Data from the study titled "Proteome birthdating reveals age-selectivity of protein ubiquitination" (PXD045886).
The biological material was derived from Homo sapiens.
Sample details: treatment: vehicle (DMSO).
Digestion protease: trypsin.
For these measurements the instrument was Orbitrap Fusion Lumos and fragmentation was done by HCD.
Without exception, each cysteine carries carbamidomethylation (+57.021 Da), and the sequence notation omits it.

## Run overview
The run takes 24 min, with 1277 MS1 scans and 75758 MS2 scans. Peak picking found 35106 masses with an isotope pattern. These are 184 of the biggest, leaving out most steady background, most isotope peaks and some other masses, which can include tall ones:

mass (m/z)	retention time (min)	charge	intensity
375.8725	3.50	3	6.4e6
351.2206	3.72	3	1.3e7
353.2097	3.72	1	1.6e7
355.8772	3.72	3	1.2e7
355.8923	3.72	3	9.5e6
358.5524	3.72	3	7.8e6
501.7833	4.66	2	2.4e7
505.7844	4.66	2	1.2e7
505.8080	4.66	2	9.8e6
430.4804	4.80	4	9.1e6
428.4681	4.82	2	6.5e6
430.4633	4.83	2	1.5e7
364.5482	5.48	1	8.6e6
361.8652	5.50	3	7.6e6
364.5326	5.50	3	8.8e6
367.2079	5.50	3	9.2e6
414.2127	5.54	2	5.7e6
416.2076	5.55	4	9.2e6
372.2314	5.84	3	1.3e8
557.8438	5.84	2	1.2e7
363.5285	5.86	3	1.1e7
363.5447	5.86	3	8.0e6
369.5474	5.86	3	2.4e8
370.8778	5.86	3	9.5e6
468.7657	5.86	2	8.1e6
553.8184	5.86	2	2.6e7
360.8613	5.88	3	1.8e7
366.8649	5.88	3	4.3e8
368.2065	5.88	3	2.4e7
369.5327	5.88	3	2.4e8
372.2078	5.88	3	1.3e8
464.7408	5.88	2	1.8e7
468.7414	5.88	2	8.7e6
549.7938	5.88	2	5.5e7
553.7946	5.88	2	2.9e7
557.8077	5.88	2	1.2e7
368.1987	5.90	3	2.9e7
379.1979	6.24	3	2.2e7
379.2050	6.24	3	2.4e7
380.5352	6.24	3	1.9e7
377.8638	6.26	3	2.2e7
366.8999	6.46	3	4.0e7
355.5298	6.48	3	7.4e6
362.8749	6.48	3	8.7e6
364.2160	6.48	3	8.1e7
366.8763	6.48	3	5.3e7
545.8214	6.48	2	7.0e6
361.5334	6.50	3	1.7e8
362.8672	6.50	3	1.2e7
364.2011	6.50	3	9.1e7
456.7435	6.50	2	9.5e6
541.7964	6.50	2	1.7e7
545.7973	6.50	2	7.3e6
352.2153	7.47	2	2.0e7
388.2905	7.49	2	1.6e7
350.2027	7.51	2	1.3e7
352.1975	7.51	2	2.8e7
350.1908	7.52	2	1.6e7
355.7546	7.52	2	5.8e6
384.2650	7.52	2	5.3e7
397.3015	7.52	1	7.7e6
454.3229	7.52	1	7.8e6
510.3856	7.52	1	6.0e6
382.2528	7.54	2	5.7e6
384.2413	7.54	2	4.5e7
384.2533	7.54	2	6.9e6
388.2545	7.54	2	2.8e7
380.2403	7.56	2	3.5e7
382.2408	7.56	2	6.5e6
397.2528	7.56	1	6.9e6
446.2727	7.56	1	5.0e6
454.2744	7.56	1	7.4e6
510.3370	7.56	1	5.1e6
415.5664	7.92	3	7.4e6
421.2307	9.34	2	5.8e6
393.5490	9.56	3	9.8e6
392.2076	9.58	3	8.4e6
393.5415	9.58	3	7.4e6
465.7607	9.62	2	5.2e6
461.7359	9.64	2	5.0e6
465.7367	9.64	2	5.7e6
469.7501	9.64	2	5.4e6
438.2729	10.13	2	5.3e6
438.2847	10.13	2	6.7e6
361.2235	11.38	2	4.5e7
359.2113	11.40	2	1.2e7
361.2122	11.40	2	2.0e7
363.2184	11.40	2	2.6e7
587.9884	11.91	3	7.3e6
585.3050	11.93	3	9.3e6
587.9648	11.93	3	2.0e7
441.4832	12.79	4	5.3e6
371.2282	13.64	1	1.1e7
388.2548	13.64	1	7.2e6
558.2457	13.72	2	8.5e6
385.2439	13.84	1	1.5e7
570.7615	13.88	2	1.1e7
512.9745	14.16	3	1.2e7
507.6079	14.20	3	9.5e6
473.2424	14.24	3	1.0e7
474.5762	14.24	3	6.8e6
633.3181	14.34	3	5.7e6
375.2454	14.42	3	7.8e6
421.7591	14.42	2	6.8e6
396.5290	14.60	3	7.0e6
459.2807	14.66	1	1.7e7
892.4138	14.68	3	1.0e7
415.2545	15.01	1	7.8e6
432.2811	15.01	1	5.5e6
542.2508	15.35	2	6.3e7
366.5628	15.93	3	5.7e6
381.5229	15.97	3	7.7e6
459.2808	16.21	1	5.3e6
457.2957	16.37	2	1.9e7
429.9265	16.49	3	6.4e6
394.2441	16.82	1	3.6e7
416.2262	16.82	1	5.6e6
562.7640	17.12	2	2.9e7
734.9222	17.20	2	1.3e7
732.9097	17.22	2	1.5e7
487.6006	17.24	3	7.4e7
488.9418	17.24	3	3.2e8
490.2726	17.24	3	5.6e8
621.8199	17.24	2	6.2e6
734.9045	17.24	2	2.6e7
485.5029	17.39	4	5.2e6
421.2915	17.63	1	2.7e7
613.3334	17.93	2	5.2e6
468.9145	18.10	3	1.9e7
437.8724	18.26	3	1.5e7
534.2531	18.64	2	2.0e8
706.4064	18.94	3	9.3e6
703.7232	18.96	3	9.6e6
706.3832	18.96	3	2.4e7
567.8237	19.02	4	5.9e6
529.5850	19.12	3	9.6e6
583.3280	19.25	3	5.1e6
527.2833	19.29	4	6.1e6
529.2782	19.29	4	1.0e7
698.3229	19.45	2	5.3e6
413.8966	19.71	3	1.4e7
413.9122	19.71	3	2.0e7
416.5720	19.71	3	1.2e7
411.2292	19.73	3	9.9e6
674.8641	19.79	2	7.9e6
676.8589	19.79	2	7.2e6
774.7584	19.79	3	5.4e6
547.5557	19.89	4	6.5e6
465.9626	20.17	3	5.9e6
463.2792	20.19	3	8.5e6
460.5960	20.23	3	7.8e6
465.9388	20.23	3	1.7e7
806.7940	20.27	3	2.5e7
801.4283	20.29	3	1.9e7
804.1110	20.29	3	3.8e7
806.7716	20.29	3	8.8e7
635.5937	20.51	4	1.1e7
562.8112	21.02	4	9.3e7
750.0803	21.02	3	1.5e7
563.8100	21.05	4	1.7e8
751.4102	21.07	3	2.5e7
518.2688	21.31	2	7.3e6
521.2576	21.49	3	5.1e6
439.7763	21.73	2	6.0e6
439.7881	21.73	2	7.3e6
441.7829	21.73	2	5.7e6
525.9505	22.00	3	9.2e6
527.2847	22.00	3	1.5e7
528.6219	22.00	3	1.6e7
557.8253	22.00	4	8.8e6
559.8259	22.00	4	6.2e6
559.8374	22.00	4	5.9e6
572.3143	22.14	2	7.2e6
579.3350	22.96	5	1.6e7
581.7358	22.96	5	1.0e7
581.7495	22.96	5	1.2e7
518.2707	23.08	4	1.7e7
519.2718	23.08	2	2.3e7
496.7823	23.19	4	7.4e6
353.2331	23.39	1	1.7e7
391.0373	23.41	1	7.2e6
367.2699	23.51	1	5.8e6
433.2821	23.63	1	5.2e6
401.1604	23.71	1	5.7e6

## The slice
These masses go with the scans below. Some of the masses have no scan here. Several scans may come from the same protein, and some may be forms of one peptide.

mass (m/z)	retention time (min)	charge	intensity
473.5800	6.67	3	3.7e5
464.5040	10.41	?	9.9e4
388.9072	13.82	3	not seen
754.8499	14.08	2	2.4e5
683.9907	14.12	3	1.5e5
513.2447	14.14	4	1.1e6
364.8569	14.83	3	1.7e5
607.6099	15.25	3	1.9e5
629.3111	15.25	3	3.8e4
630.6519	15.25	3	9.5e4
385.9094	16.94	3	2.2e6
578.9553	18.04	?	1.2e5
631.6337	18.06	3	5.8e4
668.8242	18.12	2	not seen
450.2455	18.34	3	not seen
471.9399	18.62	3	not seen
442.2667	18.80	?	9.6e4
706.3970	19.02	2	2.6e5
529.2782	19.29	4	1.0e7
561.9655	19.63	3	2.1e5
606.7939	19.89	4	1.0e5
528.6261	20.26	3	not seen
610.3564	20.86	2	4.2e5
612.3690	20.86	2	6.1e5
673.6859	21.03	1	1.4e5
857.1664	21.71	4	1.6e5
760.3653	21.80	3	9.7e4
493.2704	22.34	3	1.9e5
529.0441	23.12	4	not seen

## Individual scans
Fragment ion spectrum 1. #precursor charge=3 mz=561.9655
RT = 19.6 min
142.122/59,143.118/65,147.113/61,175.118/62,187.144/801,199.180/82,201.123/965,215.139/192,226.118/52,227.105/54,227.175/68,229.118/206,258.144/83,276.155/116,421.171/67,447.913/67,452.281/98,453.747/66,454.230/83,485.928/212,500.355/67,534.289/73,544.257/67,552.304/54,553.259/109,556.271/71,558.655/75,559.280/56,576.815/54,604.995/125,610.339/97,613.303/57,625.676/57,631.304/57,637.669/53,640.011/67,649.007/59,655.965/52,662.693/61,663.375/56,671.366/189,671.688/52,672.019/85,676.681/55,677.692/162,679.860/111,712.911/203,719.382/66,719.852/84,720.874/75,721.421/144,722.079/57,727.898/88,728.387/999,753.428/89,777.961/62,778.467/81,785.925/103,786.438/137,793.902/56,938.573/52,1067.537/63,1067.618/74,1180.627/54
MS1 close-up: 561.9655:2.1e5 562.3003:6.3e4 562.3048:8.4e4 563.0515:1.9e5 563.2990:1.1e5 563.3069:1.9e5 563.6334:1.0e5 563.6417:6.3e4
Explained peaks: [(147.11, "y1 +K"), (276.16, "y2 +E"), (679.86, "y11(2+)"), (728.39, "y12(2+) +P"), (485.93, "y12(3+)"), (229.12, "b2 +DL"), (454.23, "b5 +PGA"), (258.14, "y2-H2O"), (719.38, "y12-H2O(2+)"), (201.12, "a2"), (226.12, "internal-PGA")]
Peptide call: DLPGALDEK[GG]ELIEK [highly likely]

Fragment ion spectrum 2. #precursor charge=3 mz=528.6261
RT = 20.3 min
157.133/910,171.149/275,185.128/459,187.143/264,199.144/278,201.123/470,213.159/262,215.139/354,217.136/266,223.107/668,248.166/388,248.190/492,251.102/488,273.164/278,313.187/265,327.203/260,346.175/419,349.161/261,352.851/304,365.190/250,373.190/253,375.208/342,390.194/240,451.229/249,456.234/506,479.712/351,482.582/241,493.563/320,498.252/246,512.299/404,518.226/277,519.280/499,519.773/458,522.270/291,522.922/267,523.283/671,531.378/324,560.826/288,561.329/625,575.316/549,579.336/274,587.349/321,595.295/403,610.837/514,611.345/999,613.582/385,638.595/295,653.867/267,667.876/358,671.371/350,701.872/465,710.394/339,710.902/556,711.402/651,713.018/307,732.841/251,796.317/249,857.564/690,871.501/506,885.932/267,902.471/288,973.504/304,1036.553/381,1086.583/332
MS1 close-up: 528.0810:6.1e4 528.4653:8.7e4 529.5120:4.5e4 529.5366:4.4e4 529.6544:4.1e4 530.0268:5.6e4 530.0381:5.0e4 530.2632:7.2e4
Explained peaks: [(248.19, "y2 +PK[Label:2H(4)]"), (1036.55, "y9"), (575.32, "y10(2+) +I"), (610.84, "y11(2+) +A"), (710.90, "y13(2+) +SI"), (251.10, "b2 +YS"), (346.18, "b3-H2O"), (223.11, "a2"), (711.40, "y13(2+)+i")]
Peptide call: YSIAITWGGHHIPK[Label:2H(4)] [more likely than not]

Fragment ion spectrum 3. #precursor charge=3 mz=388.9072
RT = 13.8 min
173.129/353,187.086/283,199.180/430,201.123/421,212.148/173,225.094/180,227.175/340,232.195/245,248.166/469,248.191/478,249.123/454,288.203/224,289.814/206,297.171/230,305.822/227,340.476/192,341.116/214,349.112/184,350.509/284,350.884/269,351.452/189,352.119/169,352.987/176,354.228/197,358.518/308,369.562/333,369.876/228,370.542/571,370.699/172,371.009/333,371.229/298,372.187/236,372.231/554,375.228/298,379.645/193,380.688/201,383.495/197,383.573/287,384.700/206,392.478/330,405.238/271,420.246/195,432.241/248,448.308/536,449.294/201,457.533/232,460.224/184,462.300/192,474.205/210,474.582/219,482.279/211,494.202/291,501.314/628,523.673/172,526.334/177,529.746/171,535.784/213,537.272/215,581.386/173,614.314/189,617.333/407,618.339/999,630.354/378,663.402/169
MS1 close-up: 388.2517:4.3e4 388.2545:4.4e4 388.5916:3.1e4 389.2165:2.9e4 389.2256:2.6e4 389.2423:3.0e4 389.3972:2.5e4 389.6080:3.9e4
Explained peaks: no ion series assigned
Peptide call: none found

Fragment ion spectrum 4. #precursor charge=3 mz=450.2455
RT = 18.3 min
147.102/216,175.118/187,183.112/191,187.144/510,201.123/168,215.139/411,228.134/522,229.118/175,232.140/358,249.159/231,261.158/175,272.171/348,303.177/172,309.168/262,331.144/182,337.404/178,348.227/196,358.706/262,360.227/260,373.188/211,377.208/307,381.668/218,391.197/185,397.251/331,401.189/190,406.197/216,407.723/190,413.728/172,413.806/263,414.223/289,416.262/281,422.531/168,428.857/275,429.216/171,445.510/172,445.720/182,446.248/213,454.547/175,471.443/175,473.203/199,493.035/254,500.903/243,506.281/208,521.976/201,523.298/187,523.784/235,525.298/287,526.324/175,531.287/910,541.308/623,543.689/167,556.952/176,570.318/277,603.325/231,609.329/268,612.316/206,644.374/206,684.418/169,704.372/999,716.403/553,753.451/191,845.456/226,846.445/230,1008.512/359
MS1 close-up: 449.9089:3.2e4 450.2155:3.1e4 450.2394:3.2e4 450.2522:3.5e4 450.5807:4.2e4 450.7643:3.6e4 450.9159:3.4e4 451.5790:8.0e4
Explained peaks: [(175.12, "y1 +R"), (232.14, "y2 +G"), (603.33, "y4 +K[GG]E"), (716.40, "y5 +L"), (358.71, "y5(2+)"), (1008.51, "y7 +YE"), (228.13, "b2 +LN"), (414.22, "y6-H2O(2+)")]
Peptide call: LNLYELK[GG]EGR [almost certain]

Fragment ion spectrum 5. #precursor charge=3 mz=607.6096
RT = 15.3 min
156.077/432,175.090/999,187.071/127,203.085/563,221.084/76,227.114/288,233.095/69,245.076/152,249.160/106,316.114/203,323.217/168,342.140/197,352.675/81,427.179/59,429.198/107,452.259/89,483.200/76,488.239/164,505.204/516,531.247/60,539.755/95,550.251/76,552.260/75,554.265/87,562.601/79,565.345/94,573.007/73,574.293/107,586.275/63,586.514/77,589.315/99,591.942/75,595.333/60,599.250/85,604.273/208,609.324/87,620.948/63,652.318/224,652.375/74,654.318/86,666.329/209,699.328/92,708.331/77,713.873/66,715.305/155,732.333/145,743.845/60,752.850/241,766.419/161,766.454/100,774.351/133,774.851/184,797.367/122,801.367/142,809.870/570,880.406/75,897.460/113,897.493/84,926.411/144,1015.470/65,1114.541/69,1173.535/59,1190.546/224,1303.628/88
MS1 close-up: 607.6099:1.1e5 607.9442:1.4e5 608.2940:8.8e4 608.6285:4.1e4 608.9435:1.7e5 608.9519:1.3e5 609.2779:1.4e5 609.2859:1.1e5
Explained peaks: [(156.08, "y1 +H"), (227.11, "y2 +A"), (342.14, "y3 +D"), (505.20, "y4 +Y"), (604.27, "y5 +V"), (732.33, "y6 +Q"), (552.26, "y8(2+) +EK[GG]"), (1190.55, "y9 +S"), (1303.63, "y10 +L"), (652.32, "y10(2+)"), (774.35, "y12(2+) +DE"), (809.87, "y13(2+) +A"), (203.09, "b2 +AM"), (715.31, "y6-NH3"), (708.33, "y11-NH3(2+)"), (175.09, "a2"), (187.07, "internal-AD"), (245.08, "internal-DE"), (316.11, "internal-ADE"), (429.20, "internal-ADEL"), (774.85, "y12(2+)+i")]
Peptide call: AMADELSEK[GG]QVYDAH [almost certain]

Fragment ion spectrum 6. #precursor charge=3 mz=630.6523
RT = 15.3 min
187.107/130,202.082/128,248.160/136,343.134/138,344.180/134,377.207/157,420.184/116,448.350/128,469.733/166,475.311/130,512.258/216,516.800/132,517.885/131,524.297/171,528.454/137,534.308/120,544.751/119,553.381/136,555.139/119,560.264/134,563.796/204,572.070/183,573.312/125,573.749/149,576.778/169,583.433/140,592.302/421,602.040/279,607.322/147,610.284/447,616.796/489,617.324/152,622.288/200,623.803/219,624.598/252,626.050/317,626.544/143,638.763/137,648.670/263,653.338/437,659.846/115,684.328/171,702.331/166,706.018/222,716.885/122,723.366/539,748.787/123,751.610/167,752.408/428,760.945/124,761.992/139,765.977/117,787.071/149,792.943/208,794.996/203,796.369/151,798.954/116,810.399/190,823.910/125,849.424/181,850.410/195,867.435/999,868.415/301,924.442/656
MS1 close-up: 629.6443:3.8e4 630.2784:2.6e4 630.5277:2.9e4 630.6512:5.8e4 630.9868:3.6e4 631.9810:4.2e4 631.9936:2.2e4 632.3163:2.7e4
Explained peaks: [(524.30, "y5"), (653.34, "y6 +E"), (752.41, "y7 +V"), (867.44, "y8 +D"), (610.28, "b5"), (723.37, "b6 +I"), (810.40, "b7 +S"), (924.44, "b8 +N"), (512.26, "b9(2+) +V"), (849.42, "y8-H2O"), (850.41, "y8-NH3"), (344.18, "internal-ELT")]
Peptide call: HELTEISNVDVETQSGK[Label:2H(4)] [almost certain]

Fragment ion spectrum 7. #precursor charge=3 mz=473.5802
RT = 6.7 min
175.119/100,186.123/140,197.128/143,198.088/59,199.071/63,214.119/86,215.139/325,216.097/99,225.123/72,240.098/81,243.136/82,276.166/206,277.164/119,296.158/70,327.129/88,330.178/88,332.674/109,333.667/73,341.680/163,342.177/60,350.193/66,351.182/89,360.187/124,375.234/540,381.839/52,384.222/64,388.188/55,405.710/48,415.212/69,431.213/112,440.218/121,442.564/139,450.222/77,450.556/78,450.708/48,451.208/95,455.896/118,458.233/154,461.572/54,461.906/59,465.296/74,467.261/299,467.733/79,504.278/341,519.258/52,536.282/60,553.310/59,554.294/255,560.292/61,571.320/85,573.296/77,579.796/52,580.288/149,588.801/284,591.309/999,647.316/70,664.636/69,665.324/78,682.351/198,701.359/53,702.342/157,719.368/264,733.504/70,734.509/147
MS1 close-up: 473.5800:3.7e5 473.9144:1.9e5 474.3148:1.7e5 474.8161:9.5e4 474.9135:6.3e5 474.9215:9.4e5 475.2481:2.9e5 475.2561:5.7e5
Explained peaks: [(175.12, "y1 +R"), (276.17, "y2 +T"), (375.23, "y3 +V"), (504.28, "y4 +E"), (591.31, "y5 +S"), (296.16, "y5(2+)"), (719.37, "y6 +Q"), (360.19, "y6(2+)"), (467.73, "y8(2+) +SQ"), (588.80, "y9(2+) +K[GG]"), (243.14, "b2 +EI"), (458.23, "b7(2+)"), (573.30, "y5-H2O"), (701.36, "y6-H2O"), (702.34, "y6-NH3"), (351.18, "y6-H2O(2+)"), (415.21, "y7-H2O(2+)"), (579.80, "y9-H2O(2+)"), (580.29, "y9-NH3(2+)"), (225.12, "b2-H2O"), (467.26, "b3-H2O"), (554.29, "b4-H2O"), (682.35, "b5-H2O"), (341.68, "b5-H2O(2+)"), (405.71, "b6-H2O(2+)"), (215.14, "a2"), (198.09, "internal-SQ-H2O"), (216.10, "internal-SQ"), (330.18, "internal-K[GG]S"), (571.32, "internal-IK[GG]SQ")]
Peptide call: EIK[GG]SQQSEVTR [almost certain]

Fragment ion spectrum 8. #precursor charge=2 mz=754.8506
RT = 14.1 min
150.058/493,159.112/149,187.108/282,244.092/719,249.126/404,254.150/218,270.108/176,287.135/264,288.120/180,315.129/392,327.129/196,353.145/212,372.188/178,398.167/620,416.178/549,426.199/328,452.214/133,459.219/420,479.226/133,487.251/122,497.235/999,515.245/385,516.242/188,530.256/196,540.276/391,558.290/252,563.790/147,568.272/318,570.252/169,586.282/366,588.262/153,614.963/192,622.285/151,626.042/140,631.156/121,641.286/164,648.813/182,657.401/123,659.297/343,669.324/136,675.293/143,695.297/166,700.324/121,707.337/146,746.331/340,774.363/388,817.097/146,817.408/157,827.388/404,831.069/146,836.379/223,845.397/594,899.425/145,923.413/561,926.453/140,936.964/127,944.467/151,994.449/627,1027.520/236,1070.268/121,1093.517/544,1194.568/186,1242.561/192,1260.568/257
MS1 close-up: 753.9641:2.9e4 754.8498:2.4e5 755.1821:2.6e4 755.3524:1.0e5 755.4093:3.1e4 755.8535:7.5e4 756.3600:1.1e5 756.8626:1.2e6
Explained peaks: [(150.06, "y1 +M"), (249.13, "y2 +V"), (707.34, "y5 +K[GG]ES"), (836.38, "y6 +E"), (923.41, "y7 +S"), (994.45, "y8 +A"), (1093.52, "y9 +V"), (1194.57, "y10 +T"), (244.09, "b3 +AGD"), (315.13, "b4 +A"), (416.18, "b5 +T"), (515.25, "b6 +V"), (586.28, "b7 +A"), (1260.57, "b12"), (398.17, "b5-H2O"), (497.24, "b6-H2O"), (568.27, "b7-H2O"), (1242.56, "b12-H2O"), (287.14, "a4"), (487.25, "a6"), (558.29, "a7"), (746.33, "precursor-NH3(2+)"), (159.11, "internal-SV-CO"), (187.11, "internal-SV"), (270.11, "internal-DAT-H2O"), (288.12, "internal-DAT"), (372.19, "internal-EK[GG]"), (459.22, "internal-SEK[GG]"), (530.26, "internal-ASEK[GG]"), (588.26, "internal-SEK[GG]E")]
Peptide call: AGDATVASEK[GG]ESVM [almost certain]

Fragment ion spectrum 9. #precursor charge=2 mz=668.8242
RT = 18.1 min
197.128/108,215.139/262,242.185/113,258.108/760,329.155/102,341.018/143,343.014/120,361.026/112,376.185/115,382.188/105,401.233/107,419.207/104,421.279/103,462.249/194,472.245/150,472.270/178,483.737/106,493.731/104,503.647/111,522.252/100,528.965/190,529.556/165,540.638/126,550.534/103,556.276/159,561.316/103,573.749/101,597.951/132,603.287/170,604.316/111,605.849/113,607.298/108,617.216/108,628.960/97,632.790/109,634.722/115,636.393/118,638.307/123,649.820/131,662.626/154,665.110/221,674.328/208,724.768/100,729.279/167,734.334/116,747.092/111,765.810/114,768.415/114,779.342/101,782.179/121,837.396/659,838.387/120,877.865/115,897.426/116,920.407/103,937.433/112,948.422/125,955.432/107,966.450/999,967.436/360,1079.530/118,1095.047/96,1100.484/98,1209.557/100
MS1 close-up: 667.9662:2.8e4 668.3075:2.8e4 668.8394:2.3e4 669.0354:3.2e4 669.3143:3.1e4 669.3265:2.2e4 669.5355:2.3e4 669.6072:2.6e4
Explained peaks: [(401.23, "y3 +YSK[Label:2H(4)]"), (472.27, "y4 +A"), (419.21, "y7(2+) +YAM"), (966.45, "y8 +E"), (1079.53, "y9 +I"), (258.11, "b3 +GAE"), (734.33, "b7")]
Peptide call: GAEIEYAMAYSK[Label:2H(4)] [almost certain]

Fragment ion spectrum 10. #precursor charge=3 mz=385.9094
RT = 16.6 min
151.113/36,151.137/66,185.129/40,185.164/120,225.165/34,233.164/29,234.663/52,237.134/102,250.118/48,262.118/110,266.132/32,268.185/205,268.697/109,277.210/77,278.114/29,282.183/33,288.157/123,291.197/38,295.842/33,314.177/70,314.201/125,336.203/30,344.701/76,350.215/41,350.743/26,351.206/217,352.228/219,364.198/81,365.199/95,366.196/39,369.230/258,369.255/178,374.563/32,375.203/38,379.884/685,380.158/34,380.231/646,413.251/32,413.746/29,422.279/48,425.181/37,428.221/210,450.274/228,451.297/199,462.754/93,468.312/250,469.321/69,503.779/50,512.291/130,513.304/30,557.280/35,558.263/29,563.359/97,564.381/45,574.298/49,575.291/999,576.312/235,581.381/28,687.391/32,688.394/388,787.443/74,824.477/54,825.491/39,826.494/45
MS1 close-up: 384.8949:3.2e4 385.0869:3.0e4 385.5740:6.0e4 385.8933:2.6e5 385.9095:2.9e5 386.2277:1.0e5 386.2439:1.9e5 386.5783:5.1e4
Explained peaks: [(151.14, "y1 +K[Label:2H(4)]"), (314.20, "y2 +Y"), (288.16, "y4(2+) +FN"), (688.39, "y5 +I"), (344.70, "y5(2+)"), (512.29, "y8(2+) +VHV"), (369.26, "b3 +K[Label:2H(4)]VH"), (185.13, "b3(2+)"), (234.66, "b4(2+) +V"), (503.78, "y8-NH3(2+)"), (352.23, "b3-NH3"), (451.30, "b4-NH3"), (564.38, "b5-NH3"), (825.49, "b7-NH3"), (413.25, "b7-NH3(2+)"), (380.23, "precursor-NH3(3+)"), (336.20, "internal-VHV"), (350.22, "internal-HVI"), (375.20, "internal-IFN"), (425.18, "internal-FNY")]
Peptide call: K[Label:2H(4)]VHVIFNYK[Label:2H(4)] [almost certain]

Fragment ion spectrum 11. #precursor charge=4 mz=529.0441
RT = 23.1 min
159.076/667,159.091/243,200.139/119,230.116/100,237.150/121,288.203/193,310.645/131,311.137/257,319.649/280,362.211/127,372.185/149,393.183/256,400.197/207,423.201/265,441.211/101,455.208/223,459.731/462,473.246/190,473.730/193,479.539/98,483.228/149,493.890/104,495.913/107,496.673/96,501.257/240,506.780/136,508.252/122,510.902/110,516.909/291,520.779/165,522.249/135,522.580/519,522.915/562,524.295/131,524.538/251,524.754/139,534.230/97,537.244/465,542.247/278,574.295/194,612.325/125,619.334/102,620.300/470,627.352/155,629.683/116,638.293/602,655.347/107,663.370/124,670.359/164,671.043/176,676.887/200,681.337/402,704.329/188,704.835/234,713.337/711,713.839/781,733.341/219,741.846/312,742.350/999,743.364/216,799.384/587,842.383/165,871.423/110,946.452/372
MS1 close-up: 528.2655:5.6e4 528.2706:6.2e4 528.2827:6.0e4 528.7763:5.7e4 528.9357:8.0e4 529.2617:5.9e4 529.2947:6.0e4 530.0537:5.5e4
Explained peaks: [(288.20, "y2 +IR"), (743.36, "y6"), (372.19, "y6(2+)"), (506.78, "y8(2+) +LR"), (627.35, "y10(2+) +QL"), (676.89, "y11(2+) +V"), (612.33, "b5-NH3"), (524.30, "precursor-H2O(4+)"), (524.54, "precursor-NH3(4+)")]
Peptide call: QHLHLMVQLLRPQDDIR selected as M+1 [about even]

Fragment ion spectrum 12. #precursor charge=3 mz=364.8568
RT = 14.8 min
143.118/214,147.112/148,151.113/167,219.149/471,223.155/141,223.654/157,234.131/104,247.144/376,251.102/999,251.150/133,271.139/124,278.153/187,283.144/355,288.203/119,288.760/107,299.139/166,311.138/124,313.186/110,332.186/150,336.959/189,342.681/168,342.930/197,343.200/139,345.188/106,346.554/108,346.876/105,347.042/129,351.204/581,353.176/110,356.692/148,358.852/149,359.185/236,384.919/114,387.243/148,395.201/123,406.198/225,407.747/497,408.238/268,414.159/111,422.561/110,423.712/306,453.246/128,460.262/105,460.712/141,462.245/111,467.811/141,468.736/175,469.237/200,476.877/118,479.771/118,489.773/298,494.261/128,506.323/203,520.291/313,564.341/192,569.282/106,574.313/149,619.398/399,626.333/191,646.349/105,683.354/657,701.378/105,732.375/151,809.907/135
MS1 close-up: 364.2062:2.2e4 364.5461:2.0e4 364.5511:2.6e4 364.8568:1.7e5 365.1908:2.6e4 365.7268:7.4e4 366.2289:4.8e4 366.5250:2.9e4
Explained peaks: [(147.11, "y1 +K"), (278.15, "y2 +M"), (520.29, "y3 +K[GG]"), (683.35, "y4 +Y"), (423.71, "y5(2+) +Y"), (247.14, "b2 +VF"), (219.15, "a2"), (358.85, "precursor-H2O(3+)")]
Peptide call: VFYYK[GG]MK [almost certain]

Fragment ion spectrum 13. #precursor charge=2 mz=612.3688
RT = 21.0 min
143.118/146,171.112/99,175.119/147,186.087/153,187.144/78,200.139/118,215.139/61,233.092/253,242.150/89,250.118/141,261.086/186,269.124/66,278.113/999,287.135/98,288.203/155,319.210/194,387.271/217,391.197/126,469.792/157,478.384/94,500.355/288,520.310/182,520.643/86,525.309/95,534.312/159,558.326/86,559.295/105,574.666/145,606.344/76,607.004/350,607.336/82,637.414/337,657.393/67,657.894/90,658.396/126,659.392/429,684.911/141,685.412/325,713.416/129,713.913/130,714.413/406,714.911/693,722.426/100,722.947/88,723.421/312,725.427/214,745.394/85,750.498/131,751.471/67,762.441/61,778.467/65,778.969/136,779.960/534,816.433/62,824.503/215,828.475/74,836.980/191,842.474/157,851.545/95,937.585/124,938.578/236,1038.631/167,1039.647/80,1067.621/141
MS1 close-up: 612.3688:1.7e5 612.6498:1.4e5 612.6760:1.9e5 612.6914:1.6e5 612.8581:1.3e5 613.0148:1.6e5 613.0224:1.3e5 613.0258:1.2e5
Explained peaks: [(824.50, "y7"), (937.59, "y8 +L"), (1038.63, "y9 +T"), (186.09, "b2 +GQ")]
Peptide call: GQTLVVQFTVK[Label:2H(4)] [about even]

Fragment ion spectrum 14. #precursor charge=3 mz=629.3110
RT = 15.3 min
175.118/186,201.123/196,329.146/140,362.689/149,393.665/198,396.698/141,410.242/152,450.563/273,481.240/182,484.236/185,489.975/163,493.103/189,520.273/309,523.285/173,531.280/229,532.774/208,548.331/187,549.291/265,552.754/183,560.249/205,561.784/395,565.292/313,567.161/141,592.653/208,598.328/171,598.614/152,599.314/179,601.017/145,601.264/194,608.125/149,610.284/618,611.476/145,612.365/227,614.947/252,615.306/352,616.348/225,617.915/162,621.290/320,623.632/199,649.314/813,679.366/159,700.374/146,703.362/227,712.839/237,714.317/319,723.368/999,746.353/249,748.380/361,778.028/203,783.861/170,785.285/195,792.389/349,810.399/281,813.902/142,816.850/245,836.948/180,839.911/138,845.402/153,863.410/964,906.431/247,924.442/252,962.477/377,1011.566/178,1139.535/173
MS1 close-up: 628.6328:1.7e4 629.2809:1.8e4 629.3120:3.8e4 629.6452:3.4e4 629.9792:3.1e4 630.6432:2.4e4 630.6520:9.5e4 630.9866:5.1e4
Against scan 6, the neutral mass is about 4.02 Da lighter. Recurring here: scan 6's b5, b6, b7 and b8. Moved by the same mass: that scan's y5 to 520.27, y6 to 649.31, y7 to 748.38, y8 to 863.41.
Explained peaks: [(520.27, "y5"), (649.31, "y6 +E"), (748.38, "y7 +V"), (863.41, "y8 +D"), (962.48, "y9 +V"), (481.24, "b4"), (610.28, "b5 +E"), (723.37, "b6 +I"), (810.40, "b7 +S"), (924.44, "b8 +N"), (845.40, "y8-H2O"), (792.39, "b7-H2O"), (396.70, "b7-H2O(2+)"), (906.43, "b8-H2O"), (623.63, "precursor-NH3(3+)"), (329.15, "internal-NVD")]
Peptide call: HELTEISNVDVETQSGK [almost certain]

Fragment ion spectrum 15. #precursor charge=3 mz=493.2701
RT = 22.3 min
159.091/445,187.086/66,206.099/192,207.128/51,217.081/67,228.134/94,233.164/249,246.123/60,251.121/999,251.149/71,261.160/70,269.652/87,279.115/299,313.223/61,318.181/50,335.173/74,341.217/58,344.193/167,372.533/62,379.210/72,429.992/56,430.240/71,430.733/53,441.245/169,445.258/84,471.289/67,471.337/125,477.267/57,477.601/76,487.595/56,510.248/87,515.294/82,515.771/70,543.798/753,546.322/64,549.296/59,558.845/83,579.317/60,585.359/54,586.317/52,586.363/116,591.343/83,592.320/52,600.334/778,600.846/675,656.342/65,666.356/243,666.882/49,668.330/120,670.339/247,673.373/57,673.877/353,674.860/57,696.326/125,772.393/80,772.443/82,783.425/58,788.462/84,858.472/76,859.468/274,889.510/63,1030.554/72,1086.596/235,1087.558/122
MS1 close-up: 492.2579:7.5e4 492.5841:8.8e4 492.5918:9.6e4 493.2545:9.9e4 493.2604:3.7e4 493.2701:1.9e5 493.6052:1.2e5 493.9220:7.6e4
Explained peaks: [(471.34, "y4"), (586.36, "y5 +D"), (772.44, "y6 +W"), (859.47, "y7 +S"), (430.24, "y7(2+)"), (515.29, "y9(2+) +GL"), (1086.60, "y10 +G"), (543.80, "y10(2+)"), (673.88, "y12(2+) +FI"), (279.12, "b2 +MF"), (591.34, "y11-H2O(2+)"), (251.12, "a2"), (487.60, "precursor-NH3(3+)"), (217.08, "internal-DT"), (228.13, "internal-IGG"), (233.16, "internal-FI-CO"), (261.16, "internal-FI"), (318.18, "internal-FIG"), (341.22, "internal-IGGL"), (159.09, "immonium W")]
Peptide call: MFIGGLSWDTSK[Label:2H(4)]K[Label:2H(4)] [almost certain]

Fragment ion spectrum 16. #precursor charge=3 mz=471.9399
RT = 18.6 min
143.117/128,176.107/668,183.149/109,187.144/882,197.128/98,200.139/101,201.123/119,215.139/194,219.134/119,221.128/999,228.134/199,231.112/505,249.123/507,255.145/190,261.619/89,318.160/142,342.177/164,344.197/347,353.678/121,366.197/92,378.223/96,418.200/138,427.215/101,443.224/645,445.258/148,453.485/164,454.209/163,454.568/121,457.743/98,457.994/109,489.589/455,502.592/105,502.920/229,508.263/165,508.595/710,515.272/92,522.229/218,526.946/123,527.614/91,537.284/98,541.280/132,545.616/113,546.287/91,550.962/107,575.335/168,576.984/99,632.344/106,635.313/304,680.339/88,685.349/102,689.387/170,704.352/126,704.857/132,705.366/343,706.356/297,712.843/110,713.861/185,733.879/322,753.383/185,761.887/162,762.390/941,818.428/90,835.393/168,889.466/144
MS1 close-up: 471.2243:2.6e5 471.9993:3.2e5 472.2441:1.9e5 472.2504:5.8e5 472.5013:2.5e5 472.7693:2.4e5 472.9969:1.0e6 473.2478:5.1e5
Explained peaks: no ion series assigned
Peptide call: no peptide assigned

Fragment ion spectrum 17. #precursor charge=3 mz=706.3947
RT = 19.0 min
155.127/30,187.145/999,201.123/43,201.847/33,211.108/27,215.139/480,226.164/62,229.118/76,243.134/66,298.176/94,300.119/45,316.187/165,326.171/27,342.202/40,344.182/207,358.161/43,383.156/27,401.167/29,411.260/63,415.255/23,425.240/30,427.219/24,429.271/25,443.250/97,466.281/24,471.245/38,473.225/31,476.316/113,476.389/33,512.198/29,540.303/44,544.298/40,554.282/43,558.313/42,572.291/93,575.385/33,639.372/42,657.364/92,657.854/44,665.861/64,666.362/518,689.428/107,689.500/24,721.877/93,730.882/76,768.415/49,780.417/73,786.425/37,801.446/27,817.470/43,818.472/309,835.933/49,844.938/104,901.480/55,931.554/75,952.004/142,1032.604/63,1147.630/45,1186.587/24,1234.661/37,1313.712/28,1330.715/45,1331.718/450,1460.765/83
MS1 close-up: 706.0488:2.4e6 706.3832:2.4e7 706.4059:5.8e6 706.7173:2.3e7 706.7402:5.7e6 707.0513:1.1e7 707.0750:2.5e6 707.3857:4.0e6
Explained peaks: no ion series assigned
Peptide call: no reliable match

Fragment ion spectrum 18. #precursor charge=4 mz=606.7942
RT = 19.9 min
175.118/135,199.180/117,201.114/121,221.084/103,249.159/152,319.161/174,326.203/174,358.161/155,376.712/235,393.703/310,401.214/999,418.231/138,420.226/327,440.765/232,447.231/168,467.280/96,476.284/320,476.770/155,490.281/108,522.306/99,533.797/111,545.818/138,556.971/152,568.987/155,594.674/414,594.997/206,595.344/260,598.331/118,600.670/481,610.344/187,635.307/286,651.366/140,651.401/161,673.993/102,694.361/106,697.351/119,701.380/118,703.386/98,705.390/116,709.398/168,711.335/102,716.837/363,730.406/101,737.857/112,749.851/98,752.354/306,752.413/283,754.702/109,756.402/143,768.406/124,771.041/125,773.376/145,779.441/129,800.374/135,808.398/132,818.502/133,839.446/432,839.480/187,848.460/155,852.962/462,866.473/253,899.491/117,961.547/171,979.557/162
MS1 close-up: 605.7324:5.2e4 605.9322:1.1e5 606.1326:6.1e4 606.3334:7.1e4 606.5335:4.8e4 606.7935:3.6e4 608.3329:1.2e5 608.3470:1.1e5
Explained peaks: [(319.16, "y3 +GDK"), (418.23, "y4 +V"), (730.41, "y7 +QAL"), (635.31, "y12(2+)"), (716.84, "y13(2+) +Y"), (752.35, "y14(2+) +A"), (249.16, "a2")]
Peptide call: YLEK[GG]CIAYAESHDQALVGDK [highly likely]

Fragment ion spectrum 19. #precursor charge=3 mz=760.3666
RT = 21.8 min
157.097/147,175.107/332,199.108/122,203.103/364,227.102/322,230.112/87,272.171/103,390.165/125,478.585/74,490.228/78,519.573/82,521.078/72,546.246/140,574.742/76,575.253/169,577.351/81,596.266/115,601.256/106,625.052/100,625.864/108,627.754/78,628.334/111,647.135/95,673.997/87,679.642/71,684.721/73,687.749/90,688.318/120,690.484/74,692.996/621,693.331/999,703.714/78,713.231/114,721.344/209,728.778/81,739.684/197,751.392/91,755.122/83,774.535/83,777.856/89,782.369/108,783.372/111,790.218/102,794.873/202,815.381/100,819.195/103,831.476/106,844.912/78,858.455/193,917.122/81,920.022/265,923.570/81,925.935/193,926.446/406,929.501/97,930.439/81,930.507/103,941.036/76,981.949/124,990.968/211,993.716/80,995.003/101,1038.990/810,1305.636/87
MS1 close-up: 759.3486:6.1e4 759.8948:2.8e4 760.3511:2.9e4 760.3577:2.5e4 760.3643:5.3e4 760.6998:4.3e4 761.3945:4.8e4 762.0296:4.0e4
Explained peaks: [(858.46, "y8"), (929.50, "y9 +A"), (721.34, "y13(2+)"), (794.87, "y14(2+) +F"), (925.94, "y16(2+) +YV"), (1038.99, "y18(2+) +PE"), (693.00, "y18(3+)"), (203.10, "b2 +TT"), (981.95, "y17-NH3(2+)"), (175.11, "a2"), (390.17, "internal-PEY"), (693.33, "y18(3+)+i"), (930.51, "y9+i")]
Peptide call: TTPEYVFHCQSAVMSATFAK[Label:2H(4)] [about even]

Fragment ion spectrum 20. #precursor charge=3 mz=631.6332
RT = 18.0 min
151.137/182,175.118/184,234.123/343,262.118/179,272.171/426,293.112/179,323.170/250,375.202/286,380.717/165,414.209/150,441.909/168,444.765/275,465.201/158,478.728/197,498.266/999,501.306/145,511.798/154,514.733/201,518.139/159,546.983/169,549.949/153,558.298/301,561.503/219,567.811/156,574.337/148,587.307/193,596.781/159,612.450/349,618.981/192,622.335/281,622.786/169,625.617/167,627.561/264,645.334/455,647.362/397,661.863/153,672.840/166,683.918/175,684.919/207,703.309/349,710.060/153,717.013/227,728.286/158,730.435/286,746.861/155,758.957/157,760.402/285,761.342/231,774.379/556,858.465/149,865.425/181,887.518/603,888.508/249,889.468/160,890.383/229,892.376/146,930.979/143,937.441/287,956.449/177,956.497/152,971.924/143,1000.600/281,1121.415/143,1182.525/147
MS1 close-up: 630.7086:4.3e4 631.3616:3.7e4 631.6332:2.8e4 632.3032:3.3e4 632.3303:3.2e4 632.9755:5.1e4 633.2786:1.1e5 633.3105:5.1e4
Explained peaks: [(175.12, "y1 +R"), (272.17, "y2 +P"), (498.27, "y4 +PE"), (645.33, "y5 +F"), (323.17, "y5(2+)"), (774.38, "y6 +E"), (937.44, "y7 +Y"), (414.21, "b6(2+)"), (956.45, "b7 +E"), (478.73, "b7(2+)")]
Peptide call: VK[GG]MPEQEYEFPEPR [almost certain]

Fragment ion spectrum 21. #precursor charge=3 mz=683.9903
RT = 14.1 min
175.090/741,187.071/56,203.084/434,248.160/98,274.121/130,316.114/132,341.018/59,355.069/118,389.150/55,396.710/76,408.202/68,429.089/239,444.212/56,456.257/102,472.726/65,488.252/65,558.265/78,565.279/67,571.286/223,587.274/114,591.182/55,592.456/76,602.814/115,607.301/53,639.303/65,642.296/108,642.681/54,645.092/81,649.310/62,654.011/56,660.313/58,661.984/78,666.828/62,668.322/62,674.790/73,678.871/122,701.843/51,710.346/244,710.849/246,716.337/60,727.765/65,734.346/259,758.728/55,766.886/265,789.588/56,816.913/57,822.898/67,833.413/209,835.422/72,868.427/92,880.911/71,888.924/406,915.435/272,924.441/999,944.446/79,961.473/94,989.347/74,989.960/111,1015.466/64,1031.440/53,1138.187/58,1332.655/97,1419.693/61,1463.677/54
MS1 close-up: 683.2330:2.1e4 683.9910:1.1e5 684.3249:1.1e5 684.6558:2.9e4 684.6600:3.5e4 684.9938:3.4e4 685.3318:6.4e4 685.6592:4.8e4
Relative to scan 5, this peptide measures about 229.14 Da heavier. Recurring here: that scan's b2. Moved by the same mass: that scan's y2 to 456.26 (y4 here), y3 to 571.29 (y5 here), y4 to 734.35 (y6 here), y5 to 833.41 (y7 here), y6 to 961.47 (y8 here).
Explained peaks: [(248.16, "y2 +TK"), (456.26, "y4 +AH"), (571.29, "y5 +D"), (734.35, "y6 +Y"), (833.41, "y7 +V"), (961.47, "y8 +Q"), (1332.66, "y10 +EK[GG]"), (666.83, "y10(2+)"), (1419.69, "y11 +S"), (710.35, "y11(2+)"), (766.89, "y12(2+) +L"), (888.92, "y14(2+) +DE"), (924.44, "y15(2+) +A"), (989.96, "y16(2+) +M"), (660.31, "y16(3+)"), (203.08, "b2 +AM"), (274.12, "b3 +A"), (389.15, "b4 +D"), (716.34, "y6-H2O"), (408.20, "y7-H2O(2+)"), (944.45, "y8-NH3"), (472.73, "y8-NH3(2+)"), (822.90, "y13-NH3(2+)"), (915.44, "y15-H2O(2+)"), (175.09, "a2"), (187.07, "internal-AD"), (316.11, "internal-ADE"), (587.27, "internal-SEK[GG]Q"), (710.85, "y11(2+)+i")]
Peptide call: AMADELSEK[GG]QVYDAHTK [almost certain]

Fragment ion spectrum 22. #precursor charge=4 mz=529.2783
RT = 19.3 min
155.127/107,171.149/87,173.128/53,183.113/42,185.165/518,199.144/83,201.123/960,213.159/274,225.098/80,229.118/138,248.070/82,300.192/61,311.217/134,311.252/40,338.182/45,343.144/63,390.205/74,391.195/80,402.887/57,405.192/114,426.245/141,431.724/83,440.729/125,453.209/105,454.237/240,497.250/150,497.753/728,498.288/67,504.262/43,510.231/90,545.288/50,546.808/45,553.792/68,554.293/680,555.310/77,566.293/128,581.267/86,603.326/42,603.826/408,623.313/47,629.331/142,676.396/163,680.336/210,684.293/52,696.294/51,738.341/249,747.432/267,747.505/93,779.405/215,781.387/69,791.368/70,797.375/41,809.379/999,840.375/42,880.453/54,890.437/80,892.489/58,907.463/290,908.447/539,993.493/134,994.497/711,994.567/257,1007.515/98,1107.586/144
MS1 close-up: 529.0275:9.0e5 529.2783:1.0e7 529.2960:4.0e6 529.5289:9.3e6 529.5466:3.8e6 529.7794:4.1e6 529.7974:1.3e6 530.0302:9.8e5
Explained peaks: no ion series assigned
Peptide call: no confident match

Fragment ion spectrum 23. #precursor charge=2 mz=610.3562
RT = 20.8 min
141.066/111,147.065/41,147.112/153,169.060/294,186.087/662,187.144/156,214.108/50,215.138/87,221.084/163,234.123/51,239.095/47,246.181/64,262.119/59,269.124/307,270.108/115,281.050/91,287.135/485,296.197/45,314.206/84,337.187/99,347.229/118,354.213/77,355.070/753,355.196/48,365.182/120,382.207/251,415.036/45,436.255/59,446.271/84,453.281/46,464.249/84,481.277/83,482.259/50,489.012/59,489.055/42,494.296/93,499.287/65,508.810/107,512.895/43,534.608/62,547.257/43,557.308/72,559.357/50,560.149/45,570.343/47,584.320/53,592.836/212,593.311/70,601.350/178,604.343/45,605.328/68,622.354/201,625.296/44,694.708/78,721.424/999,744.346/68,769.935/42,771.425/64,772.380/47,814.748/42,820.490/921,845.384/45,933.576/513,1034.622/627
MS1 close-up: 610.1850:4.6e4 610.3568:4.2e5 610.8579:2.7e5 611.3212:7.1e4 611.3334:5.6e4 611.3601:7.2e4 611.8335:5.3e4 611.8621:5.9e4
Explained peaks: [(147.11, "y1 +K"), (246.18, "y2 +V"), (347.23, "y3 +T"), (494.30, "y4 +F"), (622.35, "y5 +Q"), (721.42, "y6 +V"), (820.49, "y7 +V"), (933.58, "y8 +L"), (1034.62, "y9 +T"), (186.09, "b2 +GQ"), (287.14, "b3 +T"), (499.29, "b5 +LV"), (604.34, "y5-H2O"), (605.33, "y5-NH3"), (508.81, "y9-H2O(2+)"), (169.06, "b2-NH3"), (269.12, "b3-H2O"), (270.11, "b3-NH3"), (382.21, "b4-H2O"), (481.28, "b5-H2O"), (482.26, "b5-NH3"), (601.35, "precursor-H2O(2+)"), (187.14, "internal-TL-CO"), (215.14, "internal-TL"), (296.20, "internal-TLV-H2O"), (314.21, "internal-TLV")]
Peptide call: GQTLVVQFTVK [almost certain]

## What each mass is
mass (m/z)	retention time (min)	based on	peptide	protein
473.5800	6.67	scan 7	EIK[GG]SQQSEVTR	SH3BGRL3
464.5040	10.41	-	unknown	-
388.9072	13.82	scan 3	unknown	-
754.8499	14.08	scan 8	AGDATVASEK[GG]ESVM	SLC1A5
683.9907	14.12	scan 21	AMADELSEK[GG]QVYDAHTK	CAV1
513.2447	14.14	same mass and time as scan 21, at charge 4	AMADELSEK[GG]QVYDAHTK	CAV1
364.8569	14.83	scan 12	VFYYK[GG]MK	YWHAE
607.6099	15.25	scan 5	AMADELSEK[GG]QVYDAH	CAV1
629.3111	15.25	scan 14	HELTEISNVDVETQSGK	AHNAK
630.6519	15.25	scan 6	HELTEISNVDVETQSGK[Label:2H(4)]	AHNAK
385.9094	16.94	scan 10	K[Label:2H(4)]VHVIFNYK[Label:2H(4)]	CALR
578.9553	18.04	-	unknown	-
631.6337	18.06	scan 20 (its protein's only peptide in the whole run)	VK[GG]MPEQEYEFPEPR	ANTXR1 (rests on one peptide)
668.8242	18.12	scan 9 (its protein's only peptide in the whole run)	GAEIEYAMAYSK[Label:2H(4)]	MYDGF (rests on one peptide)
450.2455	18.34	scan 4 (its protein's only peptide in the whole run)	LNLYELK[GG]EGR	PSMB3 (rests on one peptide)
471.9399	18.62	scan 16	unknown	-
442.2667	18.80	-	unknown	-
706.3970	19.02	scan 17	unknown	-
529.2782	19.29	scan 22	unknown	-
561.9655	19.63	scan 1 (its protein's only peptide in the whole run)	DLPGALDEK[GG]ELIEK	ARL8A (rests on one peptide)
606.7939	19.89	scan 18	YLEK[GG]CIAYAESHDQALVGDK	GBE1
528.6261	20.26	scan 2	YSIAITWGGHHIPK[Label:2H(4)] (uncertain)	FLNB, if the peptide is right
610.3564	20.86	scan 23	GQTLVVQFTVK	CALR
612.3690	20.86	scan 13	GQTLVVQFTVK[Label:2H(4)] (only a guess)	CALR, if the peptide is right
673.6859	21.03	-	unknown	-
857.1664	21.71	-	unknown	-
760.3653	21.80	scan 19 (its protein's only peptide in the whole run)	TTPEYVFHCQSAVMSATFAK[Label:2H(4)] (uncertain)	DYNC1I2, if the peptide is right (rests on one peptide)
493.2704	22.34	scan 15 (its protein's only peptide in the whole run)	MFIGGLSWDTSK[Label:2H(4)]K[Label:2H(4)]	HNRNPDL (rests on one peptide)
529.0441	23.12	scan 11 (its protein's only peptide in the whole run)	QHLHLMVQLLRPQDDIR selected as M+1 (uncertain)	SSH3, if the peptide is right (rests on one peptide)

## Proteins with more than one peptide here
- Scans 5 and 21: 2 peptides of Caveolin-1 (CAV1, Q03135). These scans cover residues 31-47 of its 178 residues.
- Scans 10 and 23: 2 peptides of Calreticulin (CALR, P27797). These scans cover residues 88-98 and 143-151 of its 417 residues. Scan 13 may belong here too.